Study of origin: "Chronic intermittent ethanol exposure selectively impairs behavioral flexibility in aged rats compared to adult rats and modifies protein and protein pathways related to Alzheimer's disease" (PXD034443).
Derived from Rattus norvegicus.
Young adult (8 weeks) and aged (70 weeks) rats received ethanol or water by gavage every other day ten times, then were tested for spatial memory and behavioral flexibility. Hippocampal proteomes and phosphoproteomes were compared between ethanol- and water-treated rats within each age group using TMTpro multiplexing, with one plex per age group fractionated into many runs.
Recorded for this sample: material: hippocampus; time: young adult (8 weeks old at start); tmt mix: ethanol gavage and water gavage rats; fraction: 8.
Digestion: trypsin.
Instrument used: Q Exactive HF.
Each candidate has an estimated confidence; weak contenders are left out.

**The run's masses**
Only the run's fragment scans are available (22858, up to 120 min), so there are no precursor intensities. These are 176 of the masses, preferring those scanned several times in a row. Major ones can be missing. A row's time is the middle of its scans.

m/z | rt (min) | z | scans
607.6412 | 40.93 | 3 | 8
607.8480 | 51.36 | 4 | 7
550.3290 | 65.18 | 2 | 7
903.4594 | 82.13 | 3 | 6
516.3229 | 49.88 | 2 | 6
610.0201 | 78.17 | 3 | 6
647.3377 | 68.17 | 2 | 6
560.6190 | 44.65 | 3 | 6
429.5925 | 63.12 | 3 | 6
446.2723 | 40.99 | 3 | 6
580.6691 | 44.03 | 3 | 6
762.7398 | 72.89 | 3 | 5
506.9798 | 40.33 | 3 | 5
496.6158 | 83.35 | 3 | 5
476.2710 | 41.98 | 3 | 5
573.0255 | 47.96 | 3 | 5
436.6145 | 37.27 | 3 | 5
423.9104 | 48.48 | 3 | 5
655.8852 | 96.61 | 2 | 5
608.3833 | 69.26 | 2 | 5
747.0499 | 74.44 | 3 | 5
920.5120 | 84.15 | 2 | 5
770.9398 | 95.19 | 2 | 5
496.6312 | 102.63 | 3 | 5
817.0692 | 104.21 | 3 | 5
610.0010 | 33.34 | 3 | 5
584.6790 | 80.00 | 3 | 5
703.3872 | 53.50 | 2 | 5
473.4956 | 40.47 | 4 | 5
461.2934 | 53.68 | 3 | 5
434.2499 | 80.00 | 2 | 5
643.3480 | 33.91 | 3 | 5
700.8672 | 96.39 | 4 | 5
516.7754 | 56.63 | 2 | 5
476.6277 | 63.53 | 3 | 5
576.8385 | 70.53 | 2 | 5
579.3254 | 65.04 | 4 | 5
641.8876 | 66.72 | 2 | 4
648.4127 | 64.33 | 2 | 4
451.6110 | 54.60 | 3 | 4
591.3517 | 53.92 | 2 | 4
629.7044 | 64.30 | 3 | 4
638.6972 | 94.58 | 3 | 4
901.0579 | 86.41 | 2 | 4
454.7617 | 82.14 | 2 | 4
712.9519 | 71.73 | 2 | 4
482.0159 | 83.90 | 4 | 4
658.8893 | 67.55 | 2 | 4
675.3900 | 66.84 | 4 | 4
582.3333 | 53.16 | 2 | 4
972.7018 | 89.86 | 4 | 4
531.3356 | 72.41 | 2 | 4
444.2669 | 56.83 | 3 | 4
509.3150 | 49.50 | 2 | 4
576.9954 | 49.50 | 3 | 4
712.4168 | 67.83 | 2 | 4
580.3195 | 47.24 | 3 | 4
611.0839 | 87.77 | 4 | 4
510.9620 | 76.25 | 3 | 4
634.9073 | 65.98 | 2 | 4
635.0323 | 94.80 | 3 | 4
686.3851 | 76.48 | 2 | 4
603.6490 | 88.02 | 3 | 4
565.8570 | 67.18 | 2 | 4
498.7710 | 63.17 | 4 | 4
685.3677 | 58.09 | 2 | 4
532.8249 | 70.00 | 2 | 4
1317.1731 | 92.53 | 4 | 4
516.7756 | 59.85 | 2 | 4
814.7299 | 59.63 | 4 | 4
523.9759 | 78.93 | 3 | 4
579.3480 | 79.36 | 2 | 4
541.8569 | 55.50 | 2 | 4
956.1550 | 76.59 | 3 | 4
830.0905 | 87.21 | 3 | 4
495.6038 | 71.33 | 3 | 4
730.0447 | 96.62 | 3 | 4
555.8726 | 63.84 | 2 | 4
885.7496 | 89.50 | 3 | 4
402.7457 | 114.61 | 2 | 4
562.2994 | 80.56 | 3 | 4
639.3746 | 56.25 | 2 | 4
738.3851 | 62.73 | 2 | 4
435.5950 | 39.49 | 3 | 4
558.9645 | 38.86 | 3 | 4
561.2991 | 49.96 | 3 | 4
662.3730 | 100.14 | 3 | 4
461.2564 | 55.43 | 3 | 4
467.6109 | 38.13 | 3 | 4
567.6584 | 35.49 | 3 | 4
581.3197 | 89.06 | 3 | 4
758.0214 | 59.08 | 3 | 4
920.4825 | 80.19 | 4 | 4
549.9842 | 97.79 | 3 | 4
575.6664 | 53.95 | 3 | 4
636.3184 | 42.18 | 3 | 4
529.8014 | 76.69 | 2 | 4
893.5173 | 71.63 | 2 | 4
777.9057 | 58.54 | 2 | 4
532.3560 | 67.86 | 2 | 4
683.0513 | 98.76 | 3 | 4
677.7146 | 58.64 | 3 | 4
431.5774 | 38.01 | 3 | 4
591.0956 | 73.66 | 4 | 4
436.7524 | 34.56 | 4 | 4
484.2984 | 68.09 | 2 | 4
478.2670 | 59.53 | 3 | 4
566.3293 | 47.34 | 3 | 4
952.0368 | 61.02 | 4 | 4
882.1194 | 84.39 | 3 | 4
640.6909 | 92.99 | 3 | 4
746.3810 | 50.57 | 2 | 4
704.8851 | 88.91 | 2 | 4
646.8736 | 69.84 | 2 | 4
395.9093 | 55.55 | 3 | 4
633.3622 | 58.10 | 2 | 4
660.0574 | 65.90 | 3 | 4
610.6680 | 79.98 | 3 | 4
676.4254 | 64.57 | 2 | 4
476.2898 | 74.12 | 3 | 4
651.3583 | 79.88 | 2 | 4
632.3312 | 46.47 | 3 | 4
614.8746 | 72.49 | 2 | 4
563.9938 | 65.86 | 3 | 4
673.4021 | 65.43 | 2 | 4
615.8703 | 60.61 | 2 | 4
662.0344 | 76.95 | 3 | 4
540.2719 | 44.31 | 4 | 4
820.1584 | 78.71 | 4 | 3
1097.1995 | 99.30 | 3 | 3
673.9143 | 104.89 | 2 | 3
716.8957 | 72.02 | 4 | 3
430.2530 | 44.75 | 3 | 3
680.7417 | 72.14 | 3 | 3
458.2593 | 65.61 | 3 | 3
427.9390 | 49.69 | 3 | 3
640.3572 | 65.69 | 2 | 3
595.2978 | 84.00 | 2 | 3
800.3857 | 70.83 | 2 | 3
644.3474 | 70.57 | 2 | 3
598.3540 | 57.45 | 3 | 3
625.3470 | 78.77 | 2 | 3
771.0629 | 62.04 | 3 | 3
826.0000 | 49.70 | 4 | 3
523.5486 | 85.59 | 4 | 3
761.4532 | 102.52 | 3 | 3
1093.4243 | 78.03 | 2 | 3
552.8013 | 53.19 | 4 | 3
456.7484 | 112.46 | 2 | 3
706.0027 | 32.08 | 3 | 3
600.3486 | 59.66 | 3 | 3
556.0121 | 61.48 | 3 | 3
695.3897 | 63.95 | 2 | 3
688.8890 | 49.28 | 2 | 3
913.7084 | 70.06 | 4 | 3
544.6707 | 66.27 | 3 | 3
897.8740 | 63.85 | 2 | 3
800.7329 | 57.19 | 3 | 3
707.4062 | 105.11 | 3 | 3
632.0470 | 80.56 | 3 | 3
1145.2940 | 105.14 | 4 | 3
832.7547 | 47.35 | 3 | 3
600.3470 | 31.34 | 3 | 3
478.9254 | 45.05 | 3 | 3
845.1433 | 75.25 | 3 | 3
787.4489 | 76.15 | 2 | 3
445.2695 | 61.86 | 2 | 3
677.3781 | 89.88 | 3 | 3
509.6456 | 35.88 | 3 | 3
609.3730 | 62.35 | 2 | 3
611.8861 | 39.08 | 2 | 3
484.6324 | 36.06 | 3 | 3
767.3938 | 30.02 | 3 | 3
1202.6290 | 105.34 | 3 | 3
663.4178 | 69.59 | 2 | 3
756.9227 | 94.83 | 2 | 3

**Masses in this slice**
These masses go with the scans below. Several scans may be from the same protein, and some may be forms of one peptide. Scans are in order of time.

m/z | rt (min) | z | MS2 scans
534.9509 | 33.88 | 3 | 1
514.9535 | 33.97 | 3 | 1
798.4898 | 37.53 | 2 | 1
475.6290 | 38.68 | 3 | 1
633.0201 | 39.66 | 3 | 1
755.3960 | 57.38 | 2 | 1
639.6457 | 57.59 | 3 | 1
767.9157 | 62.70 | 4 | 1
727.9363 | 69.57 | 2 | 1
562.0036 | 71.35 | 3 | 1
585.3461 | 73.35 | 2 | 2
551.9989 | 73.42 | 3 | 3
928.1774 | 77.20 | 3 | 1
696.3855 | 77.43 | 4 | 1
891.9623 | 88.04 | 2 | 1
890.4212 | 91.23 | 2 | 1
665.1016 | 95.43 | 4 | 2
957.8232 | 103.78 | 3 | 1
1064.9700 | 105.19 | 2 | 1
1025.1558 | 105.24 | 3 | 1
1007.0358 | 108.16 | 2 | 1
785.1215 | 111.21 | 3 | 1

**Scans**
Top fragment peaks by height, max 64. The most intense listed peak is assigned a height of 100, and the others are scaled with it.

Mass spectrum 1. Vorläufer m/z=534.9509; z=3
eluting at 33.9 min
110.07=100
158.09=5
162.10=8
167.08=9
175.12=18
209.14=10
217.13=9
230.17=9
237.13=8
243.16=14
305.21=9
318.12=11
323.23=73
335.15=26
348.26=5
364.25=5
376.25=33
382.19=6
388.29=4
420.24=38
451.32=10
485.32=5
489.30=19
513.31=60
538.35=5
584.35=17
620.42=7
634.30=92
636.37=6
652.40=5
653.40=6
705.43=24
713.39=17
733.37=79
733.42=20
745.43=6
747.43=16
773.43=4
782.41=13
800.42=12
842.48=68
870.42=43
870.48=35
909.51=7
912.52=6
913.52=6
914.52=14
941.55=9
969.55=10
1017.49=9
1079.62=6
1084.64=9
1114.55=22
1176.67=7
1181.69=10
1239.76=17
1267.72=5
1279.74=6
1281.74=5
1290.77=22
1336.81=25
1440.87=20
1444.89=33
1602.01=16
Ion assignments: 110.07 -> Imm-H, 158.09 -> y1-NH3, 175.12 -> y1, 305.21 -> whole tag, 318.12 -> y2-NH3, 335.15 -> y2, 382.19 -> int(PFH), 489.30 -> b2, 634.30 -> y5, 705.43 -> a4, 733.37 -> y6, 733.42 -> b4, 842.48 -> a5, 870.42 -> y7, 870.48 -> b5, 941.55 -> a6, 969.55 -> b6, 1017.49 -> y8, 1114.55 -> y9
Sequences that fit:
  [TMTpro]-PSPFHVVAEC[Carbamidomethyl]R 0.99

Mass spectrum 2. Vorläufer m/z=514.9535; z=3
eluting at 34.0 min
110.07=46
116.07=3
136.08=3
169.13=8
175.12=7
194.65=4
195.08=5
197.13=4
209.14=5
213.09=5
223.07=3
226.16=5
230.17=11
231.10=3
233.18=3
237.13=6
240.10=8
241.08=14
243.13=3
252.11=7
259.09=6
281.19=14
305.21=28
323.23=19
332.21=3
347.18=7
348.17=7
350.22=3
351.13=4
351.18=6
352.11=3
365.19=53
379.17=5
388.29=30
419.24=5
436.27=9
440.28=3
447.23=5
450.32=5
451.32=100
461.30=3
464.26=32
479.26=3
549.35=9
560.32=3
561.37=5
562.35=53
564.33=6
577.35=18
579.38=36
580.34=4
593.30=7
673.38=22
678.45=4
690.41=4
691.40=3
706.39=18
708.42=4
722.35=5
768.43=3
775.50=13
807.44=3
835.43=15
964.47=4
Ion assignments: 110.07 -> Imm-H, 209.14 -> int(HV-CO), 226.16 -> y1^2+, 231.10 -> int(EE-CO), 237.13 -> int(HV), 241.08 -> int(EE-H2O), 243.13 -> int(LE), 252.11 -> int(NH), 259.09 -> int(EE), 305.21 -> whole tag, 347.18 -> b3-H2O, 348.17 -> b3-NH3, 350.22 -> int(HVL), 351.18 -> int(NHV), 365.19 -> b3, 419.24 -> y4^2+, 436.27 -> a4, 447.23 -> b4-NH3, 451.32 -> y1, 464.26 -> b4, 479.26 -> int(HVLE), 549.35 -> a5, 560.32 -> b5-NH3, 562.35 -> y2-NH3, 577.35 -> b5, 579.38 -> y2, 690.41 -> y3-H2O, 691.40 -> y3-NH3, 706.39 -> b6, 708.42 -> y3, 807.44 -> a7, 835.43 -> b7, 964.47 -> b8
Sequences that fit:
  LNHVLEEEQK[TMTpro] 0.99

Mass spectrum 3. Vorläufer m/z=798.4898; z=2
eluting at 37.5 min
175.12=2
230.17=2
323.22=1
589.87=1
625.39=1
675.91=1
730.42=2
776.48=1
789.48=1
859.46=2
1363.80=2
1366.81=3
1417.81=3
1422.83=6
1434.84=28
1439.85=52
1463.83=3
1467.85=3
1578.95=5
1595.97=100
Ion assignments: 175.12 -> y1, 589.87 -> b5^2+, 625.39 -> b6^2+, 675.91 -> b7^2+, 730.42 -> y7, 789.48 -> parent-H2O^2+, 859.46 -> y8, 1595.97 -> parent
Sequences that fit:
  [TMTpro]-K[TMTpro]EAIQATAR 0.90

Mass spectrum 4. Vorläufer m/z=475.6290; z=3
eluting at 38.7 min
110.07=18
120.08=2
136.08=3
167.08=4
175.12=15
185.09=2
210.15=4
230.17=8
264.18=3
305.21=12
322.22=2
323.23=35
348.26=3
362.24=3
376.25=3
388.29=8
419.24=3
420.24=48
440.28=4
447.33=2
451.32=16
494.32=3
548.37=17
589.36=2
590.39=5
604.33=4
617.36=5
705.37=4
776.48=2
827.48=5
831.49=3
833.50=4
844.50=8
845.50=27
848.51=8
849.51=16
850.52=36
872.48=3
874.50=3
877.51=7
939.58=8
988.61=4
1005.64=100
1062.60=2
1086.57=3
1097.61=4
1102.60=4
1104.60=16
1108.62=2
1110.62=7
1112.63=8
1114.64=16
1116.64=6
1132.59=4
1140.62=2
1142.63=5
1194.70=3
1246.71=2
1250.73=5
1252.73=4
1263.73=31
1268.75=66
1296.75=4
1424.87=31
Ion assignments: 175.12 -> y1, 305.21 -> whole tag, 420.24 -> b1, 494.32 -> y6-H2O^2+, 590.39 -> y2-NH3, 604.33 -> b3, 705.37 -> b4, 988.61 -> y6-NH3, 1005.64 -> y6, 1424.87 -> parent
Sequences that fit:
  [TMTpro]-DPSTLK[TMTpro]R 0.30

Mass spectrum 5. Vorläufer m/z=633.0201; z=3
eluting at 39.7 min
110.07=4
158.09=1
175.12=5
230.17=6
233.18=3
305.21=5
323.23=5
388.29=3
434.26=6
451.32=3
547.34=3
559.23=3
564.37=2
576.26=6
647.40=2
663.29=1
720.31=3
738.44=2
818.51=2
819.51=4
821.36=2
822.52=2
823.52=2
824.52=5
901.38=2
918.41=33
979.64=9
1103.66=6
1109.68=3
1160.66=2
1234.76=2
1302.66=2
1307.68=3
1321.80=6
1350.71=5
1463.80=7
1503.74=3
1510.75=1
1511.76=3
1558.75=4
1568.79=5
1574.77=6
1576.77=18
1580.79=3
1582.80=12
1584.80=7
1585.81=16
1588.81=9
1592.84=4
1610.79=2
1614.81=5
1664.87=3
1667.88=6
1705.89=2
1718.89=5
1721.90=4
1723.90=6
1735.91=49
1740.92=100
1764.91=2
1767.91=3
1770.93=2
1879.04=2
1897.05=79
Ion assignments: 158.09 -> y1-NH3, 175.12 -> y1, 305.21 -> whole tag, 434.26 -> b1, 547.34 -> b2, 559.23 -> y5-NH3, 576.26 -> y5, 663.29 -> y6, 720.31 -> y7, 738.44 -> b9^2+, 821.36 -> y8, 901.38 -> y9-NH3, 918.41 -> y9, 979.64 -> b3, 1234.76 -> b6, 1321.80 -> b7, 1350.71 -> y10, 1463.80 -> y11, 1897.05 -> parent
Sequences that fit:
  [TMTpro]-ELK[TMTpro]PTGSPGC[Carbamidomethyl]SR 0.99

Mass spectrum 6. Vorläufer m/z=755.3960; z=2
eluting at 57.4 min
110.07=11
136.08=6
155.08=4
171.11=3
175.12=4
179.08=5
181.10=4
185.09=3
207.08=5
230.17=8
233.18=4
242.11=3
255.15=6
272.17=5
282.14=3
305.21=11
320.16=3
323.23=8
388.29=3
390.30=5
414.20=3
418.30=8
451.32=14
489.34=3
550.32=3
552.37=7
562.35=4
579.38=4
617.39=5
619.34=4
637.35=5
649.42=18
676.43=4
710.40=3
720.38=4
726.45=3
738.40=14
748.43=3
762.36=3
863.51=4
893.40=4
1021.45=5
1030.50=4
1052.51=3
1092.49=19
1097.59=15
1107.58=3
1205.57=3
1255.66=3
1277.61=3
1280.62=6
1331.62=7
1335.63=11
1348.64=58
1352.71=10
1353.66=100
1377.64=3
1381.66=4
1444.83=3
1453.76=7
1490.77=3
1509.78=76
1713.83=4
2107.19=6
Ion assignments: 175.12 -> y1, 255.15 -> y2-NH3, 272.17 -> y2, 305.21 -> whole tag, 390.30 -> a1, 418.30 -> b1, 489.34 -> b2, 617.39 -> b3, 748.43 -> b4, 762.36 -> y7, 893.40 -> y8, 1021.45 -> y9, 1092.49 -> y10, 1107.58 -> b8, 1509.78 -> parent
Sequences that fit:
  [TMTpro]-IAQMSGNTMPR 0.90

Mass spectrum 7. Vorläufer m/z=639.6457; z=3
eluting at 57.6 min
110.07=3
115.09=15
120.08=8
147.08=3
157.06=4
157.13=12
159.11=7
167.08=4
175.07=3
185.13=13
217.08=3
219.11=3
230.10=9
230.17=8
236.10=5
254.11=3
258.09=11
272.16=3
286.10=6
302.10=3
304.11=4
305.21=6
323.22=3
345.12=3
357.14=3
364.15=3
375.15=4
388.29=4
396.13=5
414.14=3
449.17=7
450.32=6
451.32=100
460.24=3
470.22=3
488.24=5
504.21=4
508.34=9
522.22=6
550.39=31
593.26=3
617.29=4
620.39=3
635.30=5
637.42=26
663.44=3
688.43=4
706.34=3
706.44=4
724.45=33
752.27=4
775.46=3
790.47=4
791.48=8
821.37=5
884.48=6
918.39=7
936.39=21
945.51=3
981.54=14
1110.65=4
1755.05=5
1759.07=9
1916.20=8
Ion assignments: 120.08 -> Imm-F, 147.08 -> int(SS-CO), 157.06 -> int(SS-H2O), 157.13 -> a2, 175.07 -> int(SS), 185.13 -> b2, 217.08 -> int(SE), 219.11 -> int(FA), 230.10 -> int(PC[Carbamidomethyl]-CO), 258.09 -> int(PC[Carbamidomethyl]), 272.16 -> b3, 286.10 -> int(SSE-H2O), 302.10 -> int(ADD), 304.11 -> int(SSE), 305.21 -> whole tag, 345.12 -> int(PC[Carbamidomethyl]S), 364.15 -> int(SEF), 375.15 -> int(ASSE), 449.17 -> int(FADD), 451.32 -> y1, 460.24 -> a5, 470.22 -> b5-H2O, 488.24 -> b5, 550.39 -> y2, 617.29 -> b6-H2O, 620.39 -> y3-NH3, 635.30 -> b6, 637.42 -> y3, 706.34 -> b7, 706.44 -> y4-H2O, 724.45 -> y4, 821.37 -> b8, 884.48 -> y5, 918.39 -> b9-H2O, 936.39 -> b9, 981.54 -> y6
Sequences that fit:
  IASSEFADDPC[Carbamidomethyl]SSVK[TMTpro] 0.99

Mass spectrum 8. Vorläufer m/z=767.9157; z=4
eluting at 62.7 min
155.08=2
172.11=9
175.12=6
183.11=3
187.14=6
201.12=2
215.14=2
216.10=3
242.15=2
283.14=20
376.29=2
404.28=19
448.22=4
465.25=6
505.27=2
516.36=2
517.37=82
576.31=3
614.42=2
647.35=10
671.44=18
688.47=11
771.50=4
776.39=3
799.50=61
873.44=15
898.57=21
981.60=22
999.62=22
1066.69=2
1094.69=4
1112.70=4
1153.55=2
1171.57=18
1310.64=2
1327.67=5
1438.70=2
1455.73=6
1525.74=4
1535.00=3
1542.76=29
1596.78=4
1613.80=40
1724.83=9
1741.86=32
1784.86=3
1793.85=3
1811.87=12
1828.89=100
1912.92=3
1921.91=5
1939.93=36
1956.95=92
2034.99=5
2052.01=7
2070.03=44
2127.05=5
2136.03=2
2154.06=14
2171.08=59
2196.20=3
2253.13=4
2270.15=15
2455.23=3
Ion assignments: 155.08 -> int(PG), 175.12 -> y1, 183.11 -> int(VT-H2O), 187.14 -> int(TL-CO), 201.12 -> int(VT), 215.14 -> int(TL), 216.10 -> int(QS), 242.15 -> int(LQ), 283.14 -> int(PGQ), 376.29 -> a1, 404.28 -> b1, 505.27 -> y4, 517.37 -> b2, 576.31 -> y5, 614.42 -> b3, 647.35 -> y6, 671.44 -> b4, 771.50 -> a5, 776.39 -> y7, 799.50 -> b5, 873.44 -> y8, 898.57 -> b6, 981.60 -> b7-H2O, 999.62 -> b7, 1094.69 -> b8-H2O, 1112.70 -> b8, 1153.55 -> y11-H2O, 1171.57 -> y11, 1310.64 -> y12-NH3, 1327.67 -> y12, 1438.70 -> y13-NH3, 1455.73 -> y13, 1525.74 -> y14-NH3, 1542.76 -> y14, 1596.78 -> y15-NH3, 1613.80 -> y15, 1724.83 -> y16-NH3, 1741.86 -> y16, 1811.87 -> y17-NH3, 1828.89 -> y17, 1939.93 -> y18-NH3, 1956.95 -> y18, 2052.01 -> y19-H2O, 2070.03 -> y19, 2154.06 -> y20-NH3, 2171.08 -> y20, 2196.20 -> b18, 2253.13 -> y21-NH3, 2270.15 -> y21, 2455.23 -> y23
Sequences that fit:
  [TMTpro]-VLPGQVTLQSQASQRPSNPEAATTQR 0.99

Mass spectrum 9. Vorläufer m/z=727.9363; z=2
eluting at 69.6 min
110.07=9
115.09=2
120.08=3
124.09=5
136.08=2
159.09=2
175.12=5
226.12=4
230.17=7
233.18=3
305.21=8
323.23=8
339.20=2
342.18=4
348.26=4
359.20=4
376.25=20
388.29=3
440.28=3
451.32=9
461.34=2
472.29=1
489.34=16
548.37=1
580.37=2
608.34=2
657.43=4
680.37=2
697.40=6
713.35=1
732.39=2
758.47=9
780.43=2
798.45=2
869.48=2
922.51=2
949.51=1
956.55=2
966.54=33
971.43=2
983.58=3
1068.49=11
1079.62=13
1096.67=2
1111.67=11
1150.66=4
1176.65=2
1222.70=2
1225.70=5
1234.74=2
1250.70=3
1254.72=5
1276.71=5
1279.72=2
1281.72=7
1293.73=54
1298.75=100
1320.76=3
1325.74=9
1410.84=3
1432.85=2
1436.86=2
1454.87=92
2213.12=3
Ion assignments: 175.12 -> y1, 305.21 -> whole tag, 339.20 -> int(PQL), 342.18 -> y3-NH3, 348.26 -> a1, 359.20 -> y3, 376.25 -> b1, 461.34 -> a2, 472.29 -> y4, 489.34 -> b2, 608.34 -> int(PATPQL), 657.43 -> b4, 680.37 -> y6-NH3, 697.40 -> y6, 758.47 -> b5, 780.43 -> y7-H2O, 798.45 -> y7, 869.48 -> y8, 949.51 -> y9-NH3, 966.54 -> y9, 983.58 -> b7, 1079.62 -> y10, 1096.67 -> b8, 1454.87 -> parent
Sequences that fit:
  [TMTpro]-ALPATPQLPSR 0.99

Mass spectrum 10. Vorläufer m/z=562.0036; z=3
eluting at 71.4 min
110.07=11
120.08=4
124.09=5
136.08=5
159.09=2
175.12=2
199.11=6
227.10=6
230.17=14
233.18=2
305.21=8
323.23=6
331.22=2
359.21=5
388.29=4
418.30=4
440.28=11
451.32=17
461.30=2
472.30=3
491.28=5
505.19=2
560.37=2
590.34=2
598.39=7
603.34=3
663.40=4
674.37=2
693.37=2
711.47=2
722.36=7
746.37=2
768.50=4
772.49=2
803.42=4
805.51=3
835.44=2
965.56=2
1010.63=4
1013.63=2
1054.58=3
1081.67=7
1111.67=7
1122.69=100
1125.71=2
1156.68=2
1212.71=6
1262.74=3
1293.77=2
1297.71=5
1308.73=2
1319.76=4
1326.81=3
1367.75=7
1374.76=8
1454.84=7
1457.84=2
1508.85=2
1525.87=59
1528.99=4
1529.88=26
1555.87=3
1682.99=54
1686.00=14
Ion assignments: none made
Sequences that fit: no reliable match

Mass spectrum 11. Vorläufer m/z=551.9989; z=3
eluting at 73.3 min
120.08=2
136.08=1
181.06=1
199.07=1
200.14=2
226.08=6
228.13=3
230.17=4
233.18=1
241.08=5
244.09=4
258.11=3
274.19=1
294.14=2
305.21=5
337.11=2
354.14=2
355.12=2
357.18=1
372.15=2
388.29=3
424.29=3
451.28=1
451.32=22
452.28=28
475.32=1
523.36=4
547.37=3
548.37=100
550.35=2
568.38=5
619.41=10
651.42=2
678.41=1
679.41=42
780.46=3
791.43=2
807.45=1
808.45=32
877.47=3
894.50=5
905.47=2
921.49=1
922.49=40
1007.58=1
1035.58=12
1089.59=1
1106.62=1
Ion assignments: 120.08 -> Imm-F, 200.14 -> int(VQ-CO), 226.08 -> int(EN-H2O), 228.13 -> int(VQ), 244.09 -> int(EN), 258.11 -> int(QE), 305.21 -> whole tag, 354.14 -> int(QEN-H2O), 357.18 -> int(VQE), 372.15 -> int(QEN), 424.29 -> a1, 451.32 -> y1, 452.28 -> b1, 523.36 -> a2, 548.37 -> y2, 619.41 -> y3, 651.42 -> a3, 679.41 -> b3, 780.46 -> a4, 791.43 -> b4-NH3, 808.45 -> b4, 894.50 -> a5, 905.47 -> b5-NH3, 922.49 -> b5, 1007.58 -> a6, 1035.58 -> b6, 1089.59 -> b7-NH3, 1106.62 -> b7
Sequences that fit:
  [TMTpro]-FVQENLAPK[TMTpro] 0.99

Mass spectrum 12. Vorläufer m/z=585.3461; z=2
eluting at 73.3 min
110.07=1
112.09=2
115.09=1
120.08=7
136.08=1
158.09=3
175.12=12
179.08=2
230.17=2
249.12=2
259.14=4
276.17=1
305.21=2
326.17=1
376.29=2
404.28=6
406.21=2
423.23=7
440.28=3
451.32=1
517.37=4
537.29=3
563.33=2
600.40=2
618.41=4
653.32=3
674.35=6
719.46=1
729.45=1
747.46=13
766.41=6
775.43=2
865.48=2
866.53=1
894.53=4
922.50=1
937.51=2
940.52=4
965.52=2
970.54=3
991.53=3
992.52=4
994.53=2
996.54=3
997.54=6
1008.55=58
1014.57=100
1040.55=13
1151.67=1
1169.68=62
Ion assignments: 112.09 -> Imm-R-NH3, 120.08 -> Imm-F, 158.09 -> y1-NH3, 175.12 -> y1, 259.14 -> y2-NH3, 276.17 -> y2, 305.21 -> whole tag, 376.29 -> a1, 404.28 -> b1, 406.21 -> y3-NH3, 423.23 -> y3, 517.37 -> b2, 600.40 -> b3-H2O, 618.41 -> b3, 653.32 -> y5, 719.46 -> a4, 729.45 -> b4-H2O, 747.46 -> b4, 766.41 -> y6, 866.53 -> a5, 894.53 -> b5, 1169.68 -> parent
Sequences that fit:
  [TMTpro]-VLTEFTR 0.99

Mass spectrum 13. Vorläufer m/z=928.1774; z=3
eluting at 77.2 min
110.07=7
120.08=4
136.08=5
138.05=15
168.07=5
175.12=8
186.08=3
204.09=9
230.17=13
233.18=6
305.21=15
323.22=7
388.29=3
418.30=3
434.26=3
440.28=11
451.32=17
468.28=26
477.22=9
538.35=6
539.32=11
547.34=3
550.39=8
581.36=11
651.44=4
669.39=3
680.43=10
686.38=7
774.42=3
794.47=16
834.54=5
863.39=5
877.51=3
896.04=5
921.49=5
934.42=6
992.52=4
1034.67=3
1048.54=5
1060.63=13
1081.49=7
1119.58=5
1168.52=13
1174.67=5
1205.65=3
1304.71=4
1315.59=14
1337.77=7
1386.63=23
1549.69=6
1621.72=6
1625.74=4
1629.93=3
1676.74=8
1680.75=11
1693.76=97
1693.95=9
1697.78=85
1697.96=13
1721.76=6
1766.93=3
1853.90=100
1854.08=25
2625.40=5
Ion assignments: 110.07 -> Imm-H, 136.08 -> Imm-Y, 175.12 -> y1, 305.21 -> whole tag, 418.30 -> b1, 669.39 -> y8^2+, 1304.71 -> b16^2+, 1337.77 -> y8
Sequences that fit:
  [TMTpro]-LVQAQYWHDPIK[TMTpro]EEVYR 0.60

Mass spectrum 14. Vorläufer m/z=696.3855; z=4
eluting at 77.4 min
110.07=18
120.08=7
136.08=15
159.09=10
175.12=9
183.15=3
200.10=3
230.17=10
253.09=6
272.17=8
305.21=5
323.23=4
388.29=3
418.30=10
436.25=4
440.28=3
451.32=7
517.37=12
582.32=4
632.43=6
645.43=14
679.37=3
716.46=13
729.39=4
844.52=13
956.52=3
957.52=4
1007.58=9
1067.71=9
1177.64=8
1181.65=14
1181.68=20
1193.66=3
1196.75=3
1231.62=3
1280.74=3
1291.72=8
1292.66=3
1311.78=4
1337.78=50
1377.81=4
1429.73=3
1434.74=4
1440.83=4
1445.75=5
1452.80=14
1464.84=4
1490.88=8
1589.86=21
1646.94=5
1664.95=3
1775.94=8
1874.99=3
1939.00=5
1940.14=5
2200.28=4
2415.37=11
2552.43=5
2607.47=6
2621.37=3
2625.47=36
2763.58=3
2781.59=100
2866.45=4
Ion assignments: 110.07 -> Imm-H, 136.08 -> Imm-Y, 159.09 -> Imm-W, 175.12 -> y1, 305.21 -> whole tag, 418.30 -> b1, 517.37 -> b2, 645.43 -> b3, 716.46 -> b4, 844.52 -> b5, 1007.58 -> b6, 1193.66 -> b7, 1337.78 -> y8, 1445.75 -> b9, 1452.80 -> y9, 1589.86 -> y10, 1775.94 -> y11, 1939.00 -> y12
Sequences that fit:
  [TMTpro]-LVQAQYWHDPIK[TMTpro]EEVYR 0.99

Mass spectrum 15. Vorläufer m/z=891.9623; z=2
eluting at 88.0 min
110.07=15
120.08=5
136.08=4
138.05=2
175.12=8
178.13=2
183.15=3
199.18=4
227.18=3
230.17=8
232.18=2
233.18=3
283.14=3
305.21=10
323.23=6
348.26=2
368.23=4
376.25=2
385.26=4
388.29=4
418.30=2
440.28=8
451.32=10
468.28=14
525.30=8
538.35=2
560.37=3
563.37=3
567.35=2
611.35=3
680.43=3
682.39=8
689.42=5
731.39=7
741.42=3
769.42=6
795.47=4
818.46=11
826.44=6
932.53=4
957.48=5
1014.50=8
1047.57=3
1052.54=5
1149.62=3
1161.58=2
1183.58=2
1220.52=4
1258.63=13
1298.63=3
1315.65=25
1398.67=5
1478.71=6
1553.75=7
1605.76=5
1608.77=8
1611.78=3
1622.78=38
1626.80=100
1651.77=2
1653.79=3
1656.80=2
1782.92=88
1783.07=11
Ion assignments: 120.08 -> Imm-F, 136.08 -> Imm-Y, 175.12 -> y1, 305.21 -> whole tag, 368.23 -> y3-NH3, 385.26 -> y3, 440.28 -> a1, 468.28 -> b1, 525.30 -> b2, 731.39 -> y6, 741.42 -> a4, 769.42 -> b4, 826.44 -> b5, 957.48 -> y8, 1014.50 -> y9, 1052.54 -> b7, 1161.58 -> y10, 1183.58 -> b8, 1258.63 -> y11, 1298.63 -> y12-NH3, 1315.65 -> y12, 1398.67 -> b10, 1782.92 -> parent
Sequences that fit:
  [TMTpro]-YGPFGPEMTNPLR 0.99

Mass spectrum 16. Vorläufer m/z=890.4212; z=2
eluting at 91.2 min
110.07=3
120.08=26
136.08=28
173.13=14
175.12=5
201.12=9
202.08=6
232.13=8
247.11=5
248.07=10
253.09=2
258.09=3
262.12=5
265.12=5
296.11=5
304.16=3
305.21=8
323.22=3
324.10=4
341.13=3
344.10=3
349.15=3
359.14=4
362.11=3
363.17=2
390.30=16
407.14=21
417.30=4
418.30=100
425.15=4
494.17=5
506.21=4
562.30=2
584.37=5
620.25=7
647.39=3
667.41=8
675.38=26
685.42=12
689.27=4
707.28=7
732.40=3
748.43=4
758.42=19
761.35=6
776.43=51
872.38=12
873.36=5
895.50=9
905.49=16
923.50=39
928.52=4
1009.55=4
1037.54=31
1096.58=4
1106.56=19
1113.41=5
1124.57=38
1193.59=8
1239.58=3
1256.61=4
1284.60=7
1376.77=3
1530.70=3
Ion assignments: none made
Sequences that fit: no peptide assigned

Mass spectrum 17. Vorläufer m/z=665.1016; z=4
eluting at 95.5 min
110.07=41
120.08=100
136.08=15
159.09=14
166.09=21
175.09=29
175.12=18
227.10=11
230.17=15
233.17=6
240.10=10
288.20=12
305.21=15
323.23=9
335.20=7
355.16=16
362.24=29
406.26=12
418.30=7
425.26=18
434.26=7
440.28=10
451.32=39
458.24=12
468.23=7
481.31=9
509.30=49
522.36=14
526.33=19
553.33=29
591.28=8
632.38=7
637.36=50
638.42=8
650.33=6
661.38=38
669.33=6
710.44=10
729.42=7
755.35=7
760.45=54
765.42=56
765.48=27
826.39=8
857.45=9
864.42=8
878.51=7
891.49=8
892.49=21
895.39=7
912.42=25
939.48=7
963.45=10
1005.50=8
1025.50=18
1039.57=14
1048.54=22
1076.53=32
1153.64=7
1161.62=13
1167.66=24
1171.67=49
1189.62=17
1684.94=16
Ion assignments: none made
Sequences that fit: unknown

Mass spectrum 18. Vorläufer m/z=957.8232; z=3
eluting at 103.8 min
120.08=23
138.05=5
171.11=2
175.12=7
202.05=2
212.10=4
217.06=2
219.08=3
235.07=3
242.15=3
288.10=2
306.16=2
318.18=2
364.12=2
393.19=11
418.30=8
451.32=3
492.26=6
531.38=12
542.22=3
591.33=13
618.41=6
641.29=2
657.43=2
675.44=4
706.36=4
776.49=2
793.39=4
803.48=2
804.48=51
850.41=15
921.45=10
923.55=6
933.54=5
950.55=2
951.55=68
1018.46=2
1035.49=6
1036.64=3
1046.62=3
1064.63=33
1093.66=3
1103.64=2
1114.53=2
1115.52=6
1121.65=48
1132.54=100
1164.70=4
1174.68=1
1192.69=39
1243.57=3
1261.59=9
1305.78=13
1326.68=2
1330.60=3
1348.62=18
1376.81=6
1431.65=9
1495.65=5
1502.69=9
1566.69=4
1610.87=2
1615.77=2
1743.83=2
Ion assignments: 120.08 -> Imm-F, 171.11 -> int(IG), 175.12 -> y1, 212.10 -> int(PN), 217.06 -> int(M[Oxidation]S-H2O), 219.08 -> int(AM[Oxidation]), 235.07 -> int(M[Oxidation]S), 242.15 -> int(IGA), 306.16 -> y2, 318.18 -> int(FIG), 364.12 -> int(M[Oxidation]SE), 393.19 -> y3, 418.30 -> b1, 492.26 -> y4, 531.38 -> b2, 542.22 -> int(PNAGSD), 591.33 -> y5, 618.41 -> b3, 657.43 -> b4-H2O, 675.44 -> b4, 706.36 -> y6, 776.49 -> a5, 793.39 -> y7, 804.48 -> b5, 850.41 -> y8, 921.45 -> y9, 923.55 -> a6, 933.54 -> b6-H2O, 951.55 -> b6, 1018.46 -> y10-NH3, 1035.49 -> y10, 1036.64 -> a7, 1046.62 -> b7-H2O, 1064.63 -> b7, 1093.66 -> a8, 1103.64 -> b8-H2O, 1114.53 -> y11-H2O, 1115.52 -> y11-NH3, 1121.65 -> b8, 1132.54 -> y11, 1164.70 -> a9, 1174.68 -> b9-H2O, 1192.69 -> b9, 1243.57 -> y12-H2O, 1261.59 -> y12, 1305.78 -> b10, 1330.60 -> y13-H2O, 1348.62 -> y13, 1376.81 -> b11, 1431.65 -> y14-CH4SO, 1495.65 -> y14, 1502.69 -> y15-CH4SO, 1566.69 -> y15, 1610.87 -> b13, 1615.77 -> y16-CH4SO, 1743.83 -> y18-CH4SO
Sequences that fit:
  [TMTpro]-LISGEFIGALAM[Oxidation]SEPNAGSDVVSMR 0.99

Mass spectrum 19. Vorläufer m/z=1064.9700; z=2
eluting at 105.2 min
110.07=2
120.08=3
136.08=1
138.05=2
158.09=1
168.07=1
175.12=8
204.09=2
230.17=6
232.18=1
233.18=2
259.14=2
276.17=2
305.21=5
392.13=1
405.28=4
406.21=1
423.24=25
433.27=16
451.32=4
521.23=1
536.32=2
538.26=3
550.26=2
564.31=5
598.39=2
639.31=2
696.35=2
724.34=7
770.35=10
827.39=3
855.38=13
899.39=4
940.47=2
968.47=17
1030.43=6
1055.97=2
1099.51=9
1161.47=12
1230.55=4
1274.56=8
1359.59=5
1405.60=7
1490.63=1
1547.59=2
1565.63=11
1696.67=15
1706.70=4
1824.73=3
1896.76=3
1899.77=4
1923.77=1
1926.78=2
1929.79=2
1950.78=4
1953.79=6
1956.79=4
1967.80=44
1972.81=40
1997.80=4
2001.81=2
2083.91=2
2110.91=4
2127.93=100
Ion assignments: 120.08 -> Imm-F, 158.09 -> y1-NH3, 175.12 -> y1, 259.14 -> y2-NH3, 276.17 -> y2, 305.21 -> whole tag, 392.13 -> int(MME), 405.28 -> a1, 406.21 -> y3-NH3, 423.24 -> y3, 433.27 -> b1, 521.23 -> y4-NH3, 536.32 -> a2, 538.26 -> y4, 564.31 -> b2, 639.31 -> y5, 696.35 -> a3, 724.34 -> b3, 770.35 -> y6, 827.39 -> a4, 855.38 -> b4, 899.39 -> y7, 940.47 -> a5, 968.47 -> b5, 1030.43 -> y8, 1055.97 -> parent-H2O^2+, 1099.51 -> b6, 1161.47 -> y9, 1230.55 -> b7, 1274.56 -> y10, 1359.59 -> b8, 1405.60 -> y11, 1490.63 -> b9, 1565.63 -> y12, 1696.67 -> y13, 1706.70 -> b11
Sequences that fit:
  [TMTpro]-QMC[Carbamidomethyl]MIMMEMTDFTR 0.99

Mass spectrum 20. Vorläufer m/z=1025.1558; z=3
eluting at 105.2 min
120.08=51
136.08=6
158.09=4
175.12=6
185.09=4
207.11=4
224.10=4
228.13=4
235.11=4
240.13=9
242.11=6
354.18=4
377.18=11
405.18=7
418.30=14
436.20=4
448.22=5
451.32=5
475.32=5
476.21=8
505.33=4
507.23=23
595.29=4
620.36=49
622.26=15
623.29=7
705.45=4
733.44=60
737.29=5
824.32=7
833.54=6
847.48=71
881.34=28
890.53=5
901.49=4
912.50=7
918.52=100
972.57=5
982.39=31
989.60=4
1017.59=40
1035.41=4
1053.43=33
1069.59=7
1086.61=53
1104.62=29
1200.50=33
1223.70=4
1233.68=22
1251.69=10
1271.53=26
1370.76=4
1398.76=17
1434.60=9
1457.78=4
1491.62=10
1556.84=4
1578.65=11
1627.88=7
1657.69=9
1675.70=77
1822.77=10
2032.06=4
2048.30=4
Ion assignments: 120.08 -> Imm-F, 136.08 -> Imm-Y, 158.09 -> y1-NH3, 175.12 -> y1, 185.09 -> int(PS), 207.11 -> int(SF-CO), 224.10 -> int(PSG-H2O), 228.13 -> int(IN), 235.11 -> int(SF), 242.11 -> int(PSG), 377.18 -> int(FATG), 405.18 -> int(PSGY), 418.30 -> b1, 436.20 -> y3, 476.21 -> int(PSGYA), 505.33 -> b2, 507.23 -> y4, 620.36 -> b3, 622.26 -> y5, 623.29 -> int(PSGYAF), 705.45 -> a4, 733.44 -> b4, 737.29 -> y6, 824.32 -> y7, 847.48 -> b5, 881.34 -> y8, 890.53 -> a6, 901.49 -> b6-NH3, 918.52 -> b6, 982.39 -> y9, 989.60 -> a7, 1017.59 -> b7, 1035.41 -> y10-H2O, 1053.43 -> y10, 1086.61 -> b8-H2O, 1104.62 -> b8, 1200.50 -> y11, 1223.70 -> a9, 1233.68 -> b9-H2O, 1251.69 -> b9, 1271.53 -> y12, 1370.76 -> a10, 1398.76 -> b10, 1434.60 -> y13, 1491.62 -> y14, 1578.65 -> y15, 1657.69 -> y16-H2O, 1675.70 -> y16, 1822.77 -> y17
Sequences that fit:
  [TMTpro]-ISDINAVSFFPSGYAFATGSDDATC[Carbamidomethyl]R 0.99

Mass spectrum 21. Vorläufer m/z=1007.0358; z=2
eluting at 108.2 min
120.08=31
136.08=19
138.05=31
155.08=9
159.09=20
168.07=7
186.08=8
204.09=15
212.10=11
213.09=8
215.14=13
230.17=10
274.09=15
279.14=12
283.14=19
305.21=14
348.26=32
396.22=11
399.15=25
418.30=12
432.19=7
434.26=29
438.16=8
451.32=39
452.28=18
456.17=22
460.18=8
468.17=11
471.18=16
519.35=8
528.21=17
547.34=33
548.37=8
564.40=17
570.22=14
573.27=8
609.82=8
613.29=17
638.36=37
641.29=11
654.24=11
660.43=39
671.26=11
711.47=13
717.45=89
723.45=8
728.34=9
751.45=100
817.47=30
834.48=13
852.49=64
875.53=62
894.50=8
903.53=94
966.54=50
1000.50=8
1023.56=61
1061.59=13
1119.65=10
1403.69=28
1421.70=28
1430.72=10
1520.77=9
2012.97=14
Ion assignments: 120.08 -> Imm-F, 136.08 -> Imm-Y, 159.09 -> Imm-W, 305.21 -> whole tag, 399.15 -> int(PDAD), 452.28 -> b1, 638.36 -> b2, 723.45 -> a3, 751.45 -> b3, 834.48 -> b4-H2O, 852.49 -> b4, 966.54 -> b5, 1023.56 -> b6, 1403.69 -> b10-H2O, 1421.70 -> b10, 1520.77 -> b11
Sequences that fit:
  [TMTpro]-FWITNGPDADVLVVY 0.99

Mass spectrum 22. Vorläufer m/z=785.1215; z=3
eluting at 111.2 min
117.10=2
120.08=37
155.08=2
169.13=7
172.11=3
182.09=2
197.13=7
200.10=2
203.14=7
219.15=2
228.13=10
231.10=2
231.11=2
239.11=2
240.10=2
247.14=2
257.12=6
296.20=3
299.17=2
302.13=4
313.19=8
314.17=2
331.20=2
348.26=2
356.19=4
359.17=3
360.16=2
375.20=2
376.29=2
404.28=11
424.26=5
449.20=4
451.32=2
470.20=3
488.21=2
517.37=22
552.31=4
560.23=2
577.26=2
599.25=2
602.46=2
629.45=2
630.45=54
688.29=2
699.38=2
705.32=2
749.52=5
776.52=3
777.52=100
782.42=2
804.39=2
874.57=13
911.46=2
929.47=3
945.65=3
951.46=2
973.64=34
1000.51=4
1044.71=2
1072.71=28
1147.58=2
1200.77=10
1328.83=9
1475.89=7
Ion assignments: 120.08 -> Imm-F, 169.13 -> int(PV-CO), 172.11 -> int(QA-CO), 197.13 -> int(PV), 200.10 -> int(QA), 203.14 -> y2, 219.15 -> int(FV-CO), 228.13 -> int(VQ), 231.10 -> int(TE), 247.14 -> int(FV), 257.12 -> int(QQ), 296.20 -> int(PVV), 299.17 -> int(VQA), 302.13 -> int(TEA), 313.19 -> y3-H2O, 314.17 -> y3-NH3, 331.20 -> y3, 356.19 -> int(VQQ), 375.20 -> int(FVQ), 376.29 -> a1, 404.28 -> b1, 424.26 -> int(PVVQ), 449.20 -> int(FTEA), 517.37 -> b2, 552.31 -> int(PVVQQ), 602.46 -> a3, 630.45 -> b3, 699.38 -> int(PVVQQF), 749.52 -> a4, 777.52 -> b4, 874.57 -> b5, 945.65 -> a6, 973.64 -> b6, 1044.71 -> a7, 1072.71 -> b7, 1200.77 -> b8, 1328.83 -> b9, 1475.89 -> b10
Sequences that fit:
  [TMTpro]-VLIFPVVQQFTEAFVQAL 0.99

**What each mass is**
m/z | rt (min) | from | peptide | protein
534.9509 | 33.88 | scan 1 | [TMTpro]-PSPFHVVAEC[Carbamidomethyl]R | Dnpep
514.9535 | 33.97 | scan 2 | LNHVLEEEQK[TMTpro] | Coq9
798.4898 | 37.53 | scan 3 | [TMTpro]-K[TMTpro]EAIQATAR | Dnpep
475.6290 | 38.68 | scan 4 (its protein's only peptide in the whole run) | [TMTpro]-DPSTLK[TMTpro]R (only a guess) | Eif4g3, if the peptide is right (rests on one peptide)
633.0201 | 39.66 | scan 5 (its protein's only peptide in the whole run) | [TMTpro]-ELK[TMTpro]PTGSPGC[Carbamidomethyl]SR | Fhod1 (rests on one peptide)
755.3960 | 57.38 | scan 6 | [TMTpro]-IAQMSGNTMPR | Sltm
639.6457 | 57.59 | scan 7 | IASSEFADDPC[Carbamidomethyl]SSVK[TMTpro] | Ctnna2
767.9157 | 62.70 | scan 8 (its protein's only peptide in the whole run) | [TMTpro]-VLPGQVTLQSQASQRPSNPEAATTQR | Btbd8 (rests on one peptide)
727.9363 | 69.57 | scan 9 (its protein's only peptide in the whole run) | [TMTpro]-ALPATPQLPSR | Wipf1 (rests on one peptide)
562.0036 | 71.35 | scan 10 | unknown | -
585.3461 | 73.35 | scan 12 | [TMTpro]-VLTEFTR | Ipo9
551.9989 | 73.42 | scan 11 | [TMTpro]-FVQENLAPK[TMTpro] | Ivd
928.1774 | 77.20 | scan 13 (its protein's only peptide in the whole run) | [TMTpro]-LVQAQYWHDPIK[TMTpro]EEVYR (uncertain) | Ppt1, if the peptide is right (rests on one peptide)
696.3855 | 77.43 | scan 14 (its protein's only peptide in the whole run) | [TMTpro]-LVQAQYWHDPIK[TMTpro]EEVYR | Ppt1 (rests on one peptide)
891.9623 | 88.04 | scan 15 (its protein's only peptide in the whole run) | [TMTpro]-YGPFGPEMTNPLR | Enpp2 (rests on one peptide)
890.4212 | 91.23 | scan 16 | unknown | -
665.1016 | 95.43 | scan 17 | unknown | -
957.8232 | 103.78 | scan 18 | [TMTpro]-LISGEFIGALAM[Oxidation]SEPNAGSDVVSMR | Ivd
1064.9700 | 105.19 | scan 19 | [TMTpro]-QMC[Carbamidomethyl]MIMMEMTDFTR | Ctnna2
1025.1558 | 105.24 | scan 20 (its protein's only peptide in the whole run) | [TMTpro]-ISDINAVSFFPSGYAFATGSDDATC[Carbamidomethyl]R | Gnb4 (rests on one peptide)
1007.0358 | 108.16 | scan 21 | [TMTpro]-FWITNGPDADVLVVY | Ivd
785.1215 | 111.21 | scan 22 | [TMTpro]-VLIFPVVQQFTEAFVQAL | Ipo9

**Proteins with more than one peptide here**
- Scans 1 and 3: 2 peptides of Aspartyl aminopeptidase (Dnpep, A6JW17). These scans cover residues 16-24 and 34-44 of its 480 residues.
- Scans 7 and 19: 2 peptides of Catenin alpha-2 (Ctnna2, A0ABK0LFY4). These scans cover residues 118-132 and 730-743 of its 966 residues.
- Scans 11, 18 and 21: 3 peptides of Isovaleryl-CoA dehydrogenase, mitochondrial (Ivd, P12007). These scans cover residues 57-65, 154-178 and 195-209 of its 424 residues.
- Scans 12 and 22: 2 peptides of Importin 9 (Ipo9, D4A857). These scans cover residues 169-175 and 235-252 of its 1041 residues.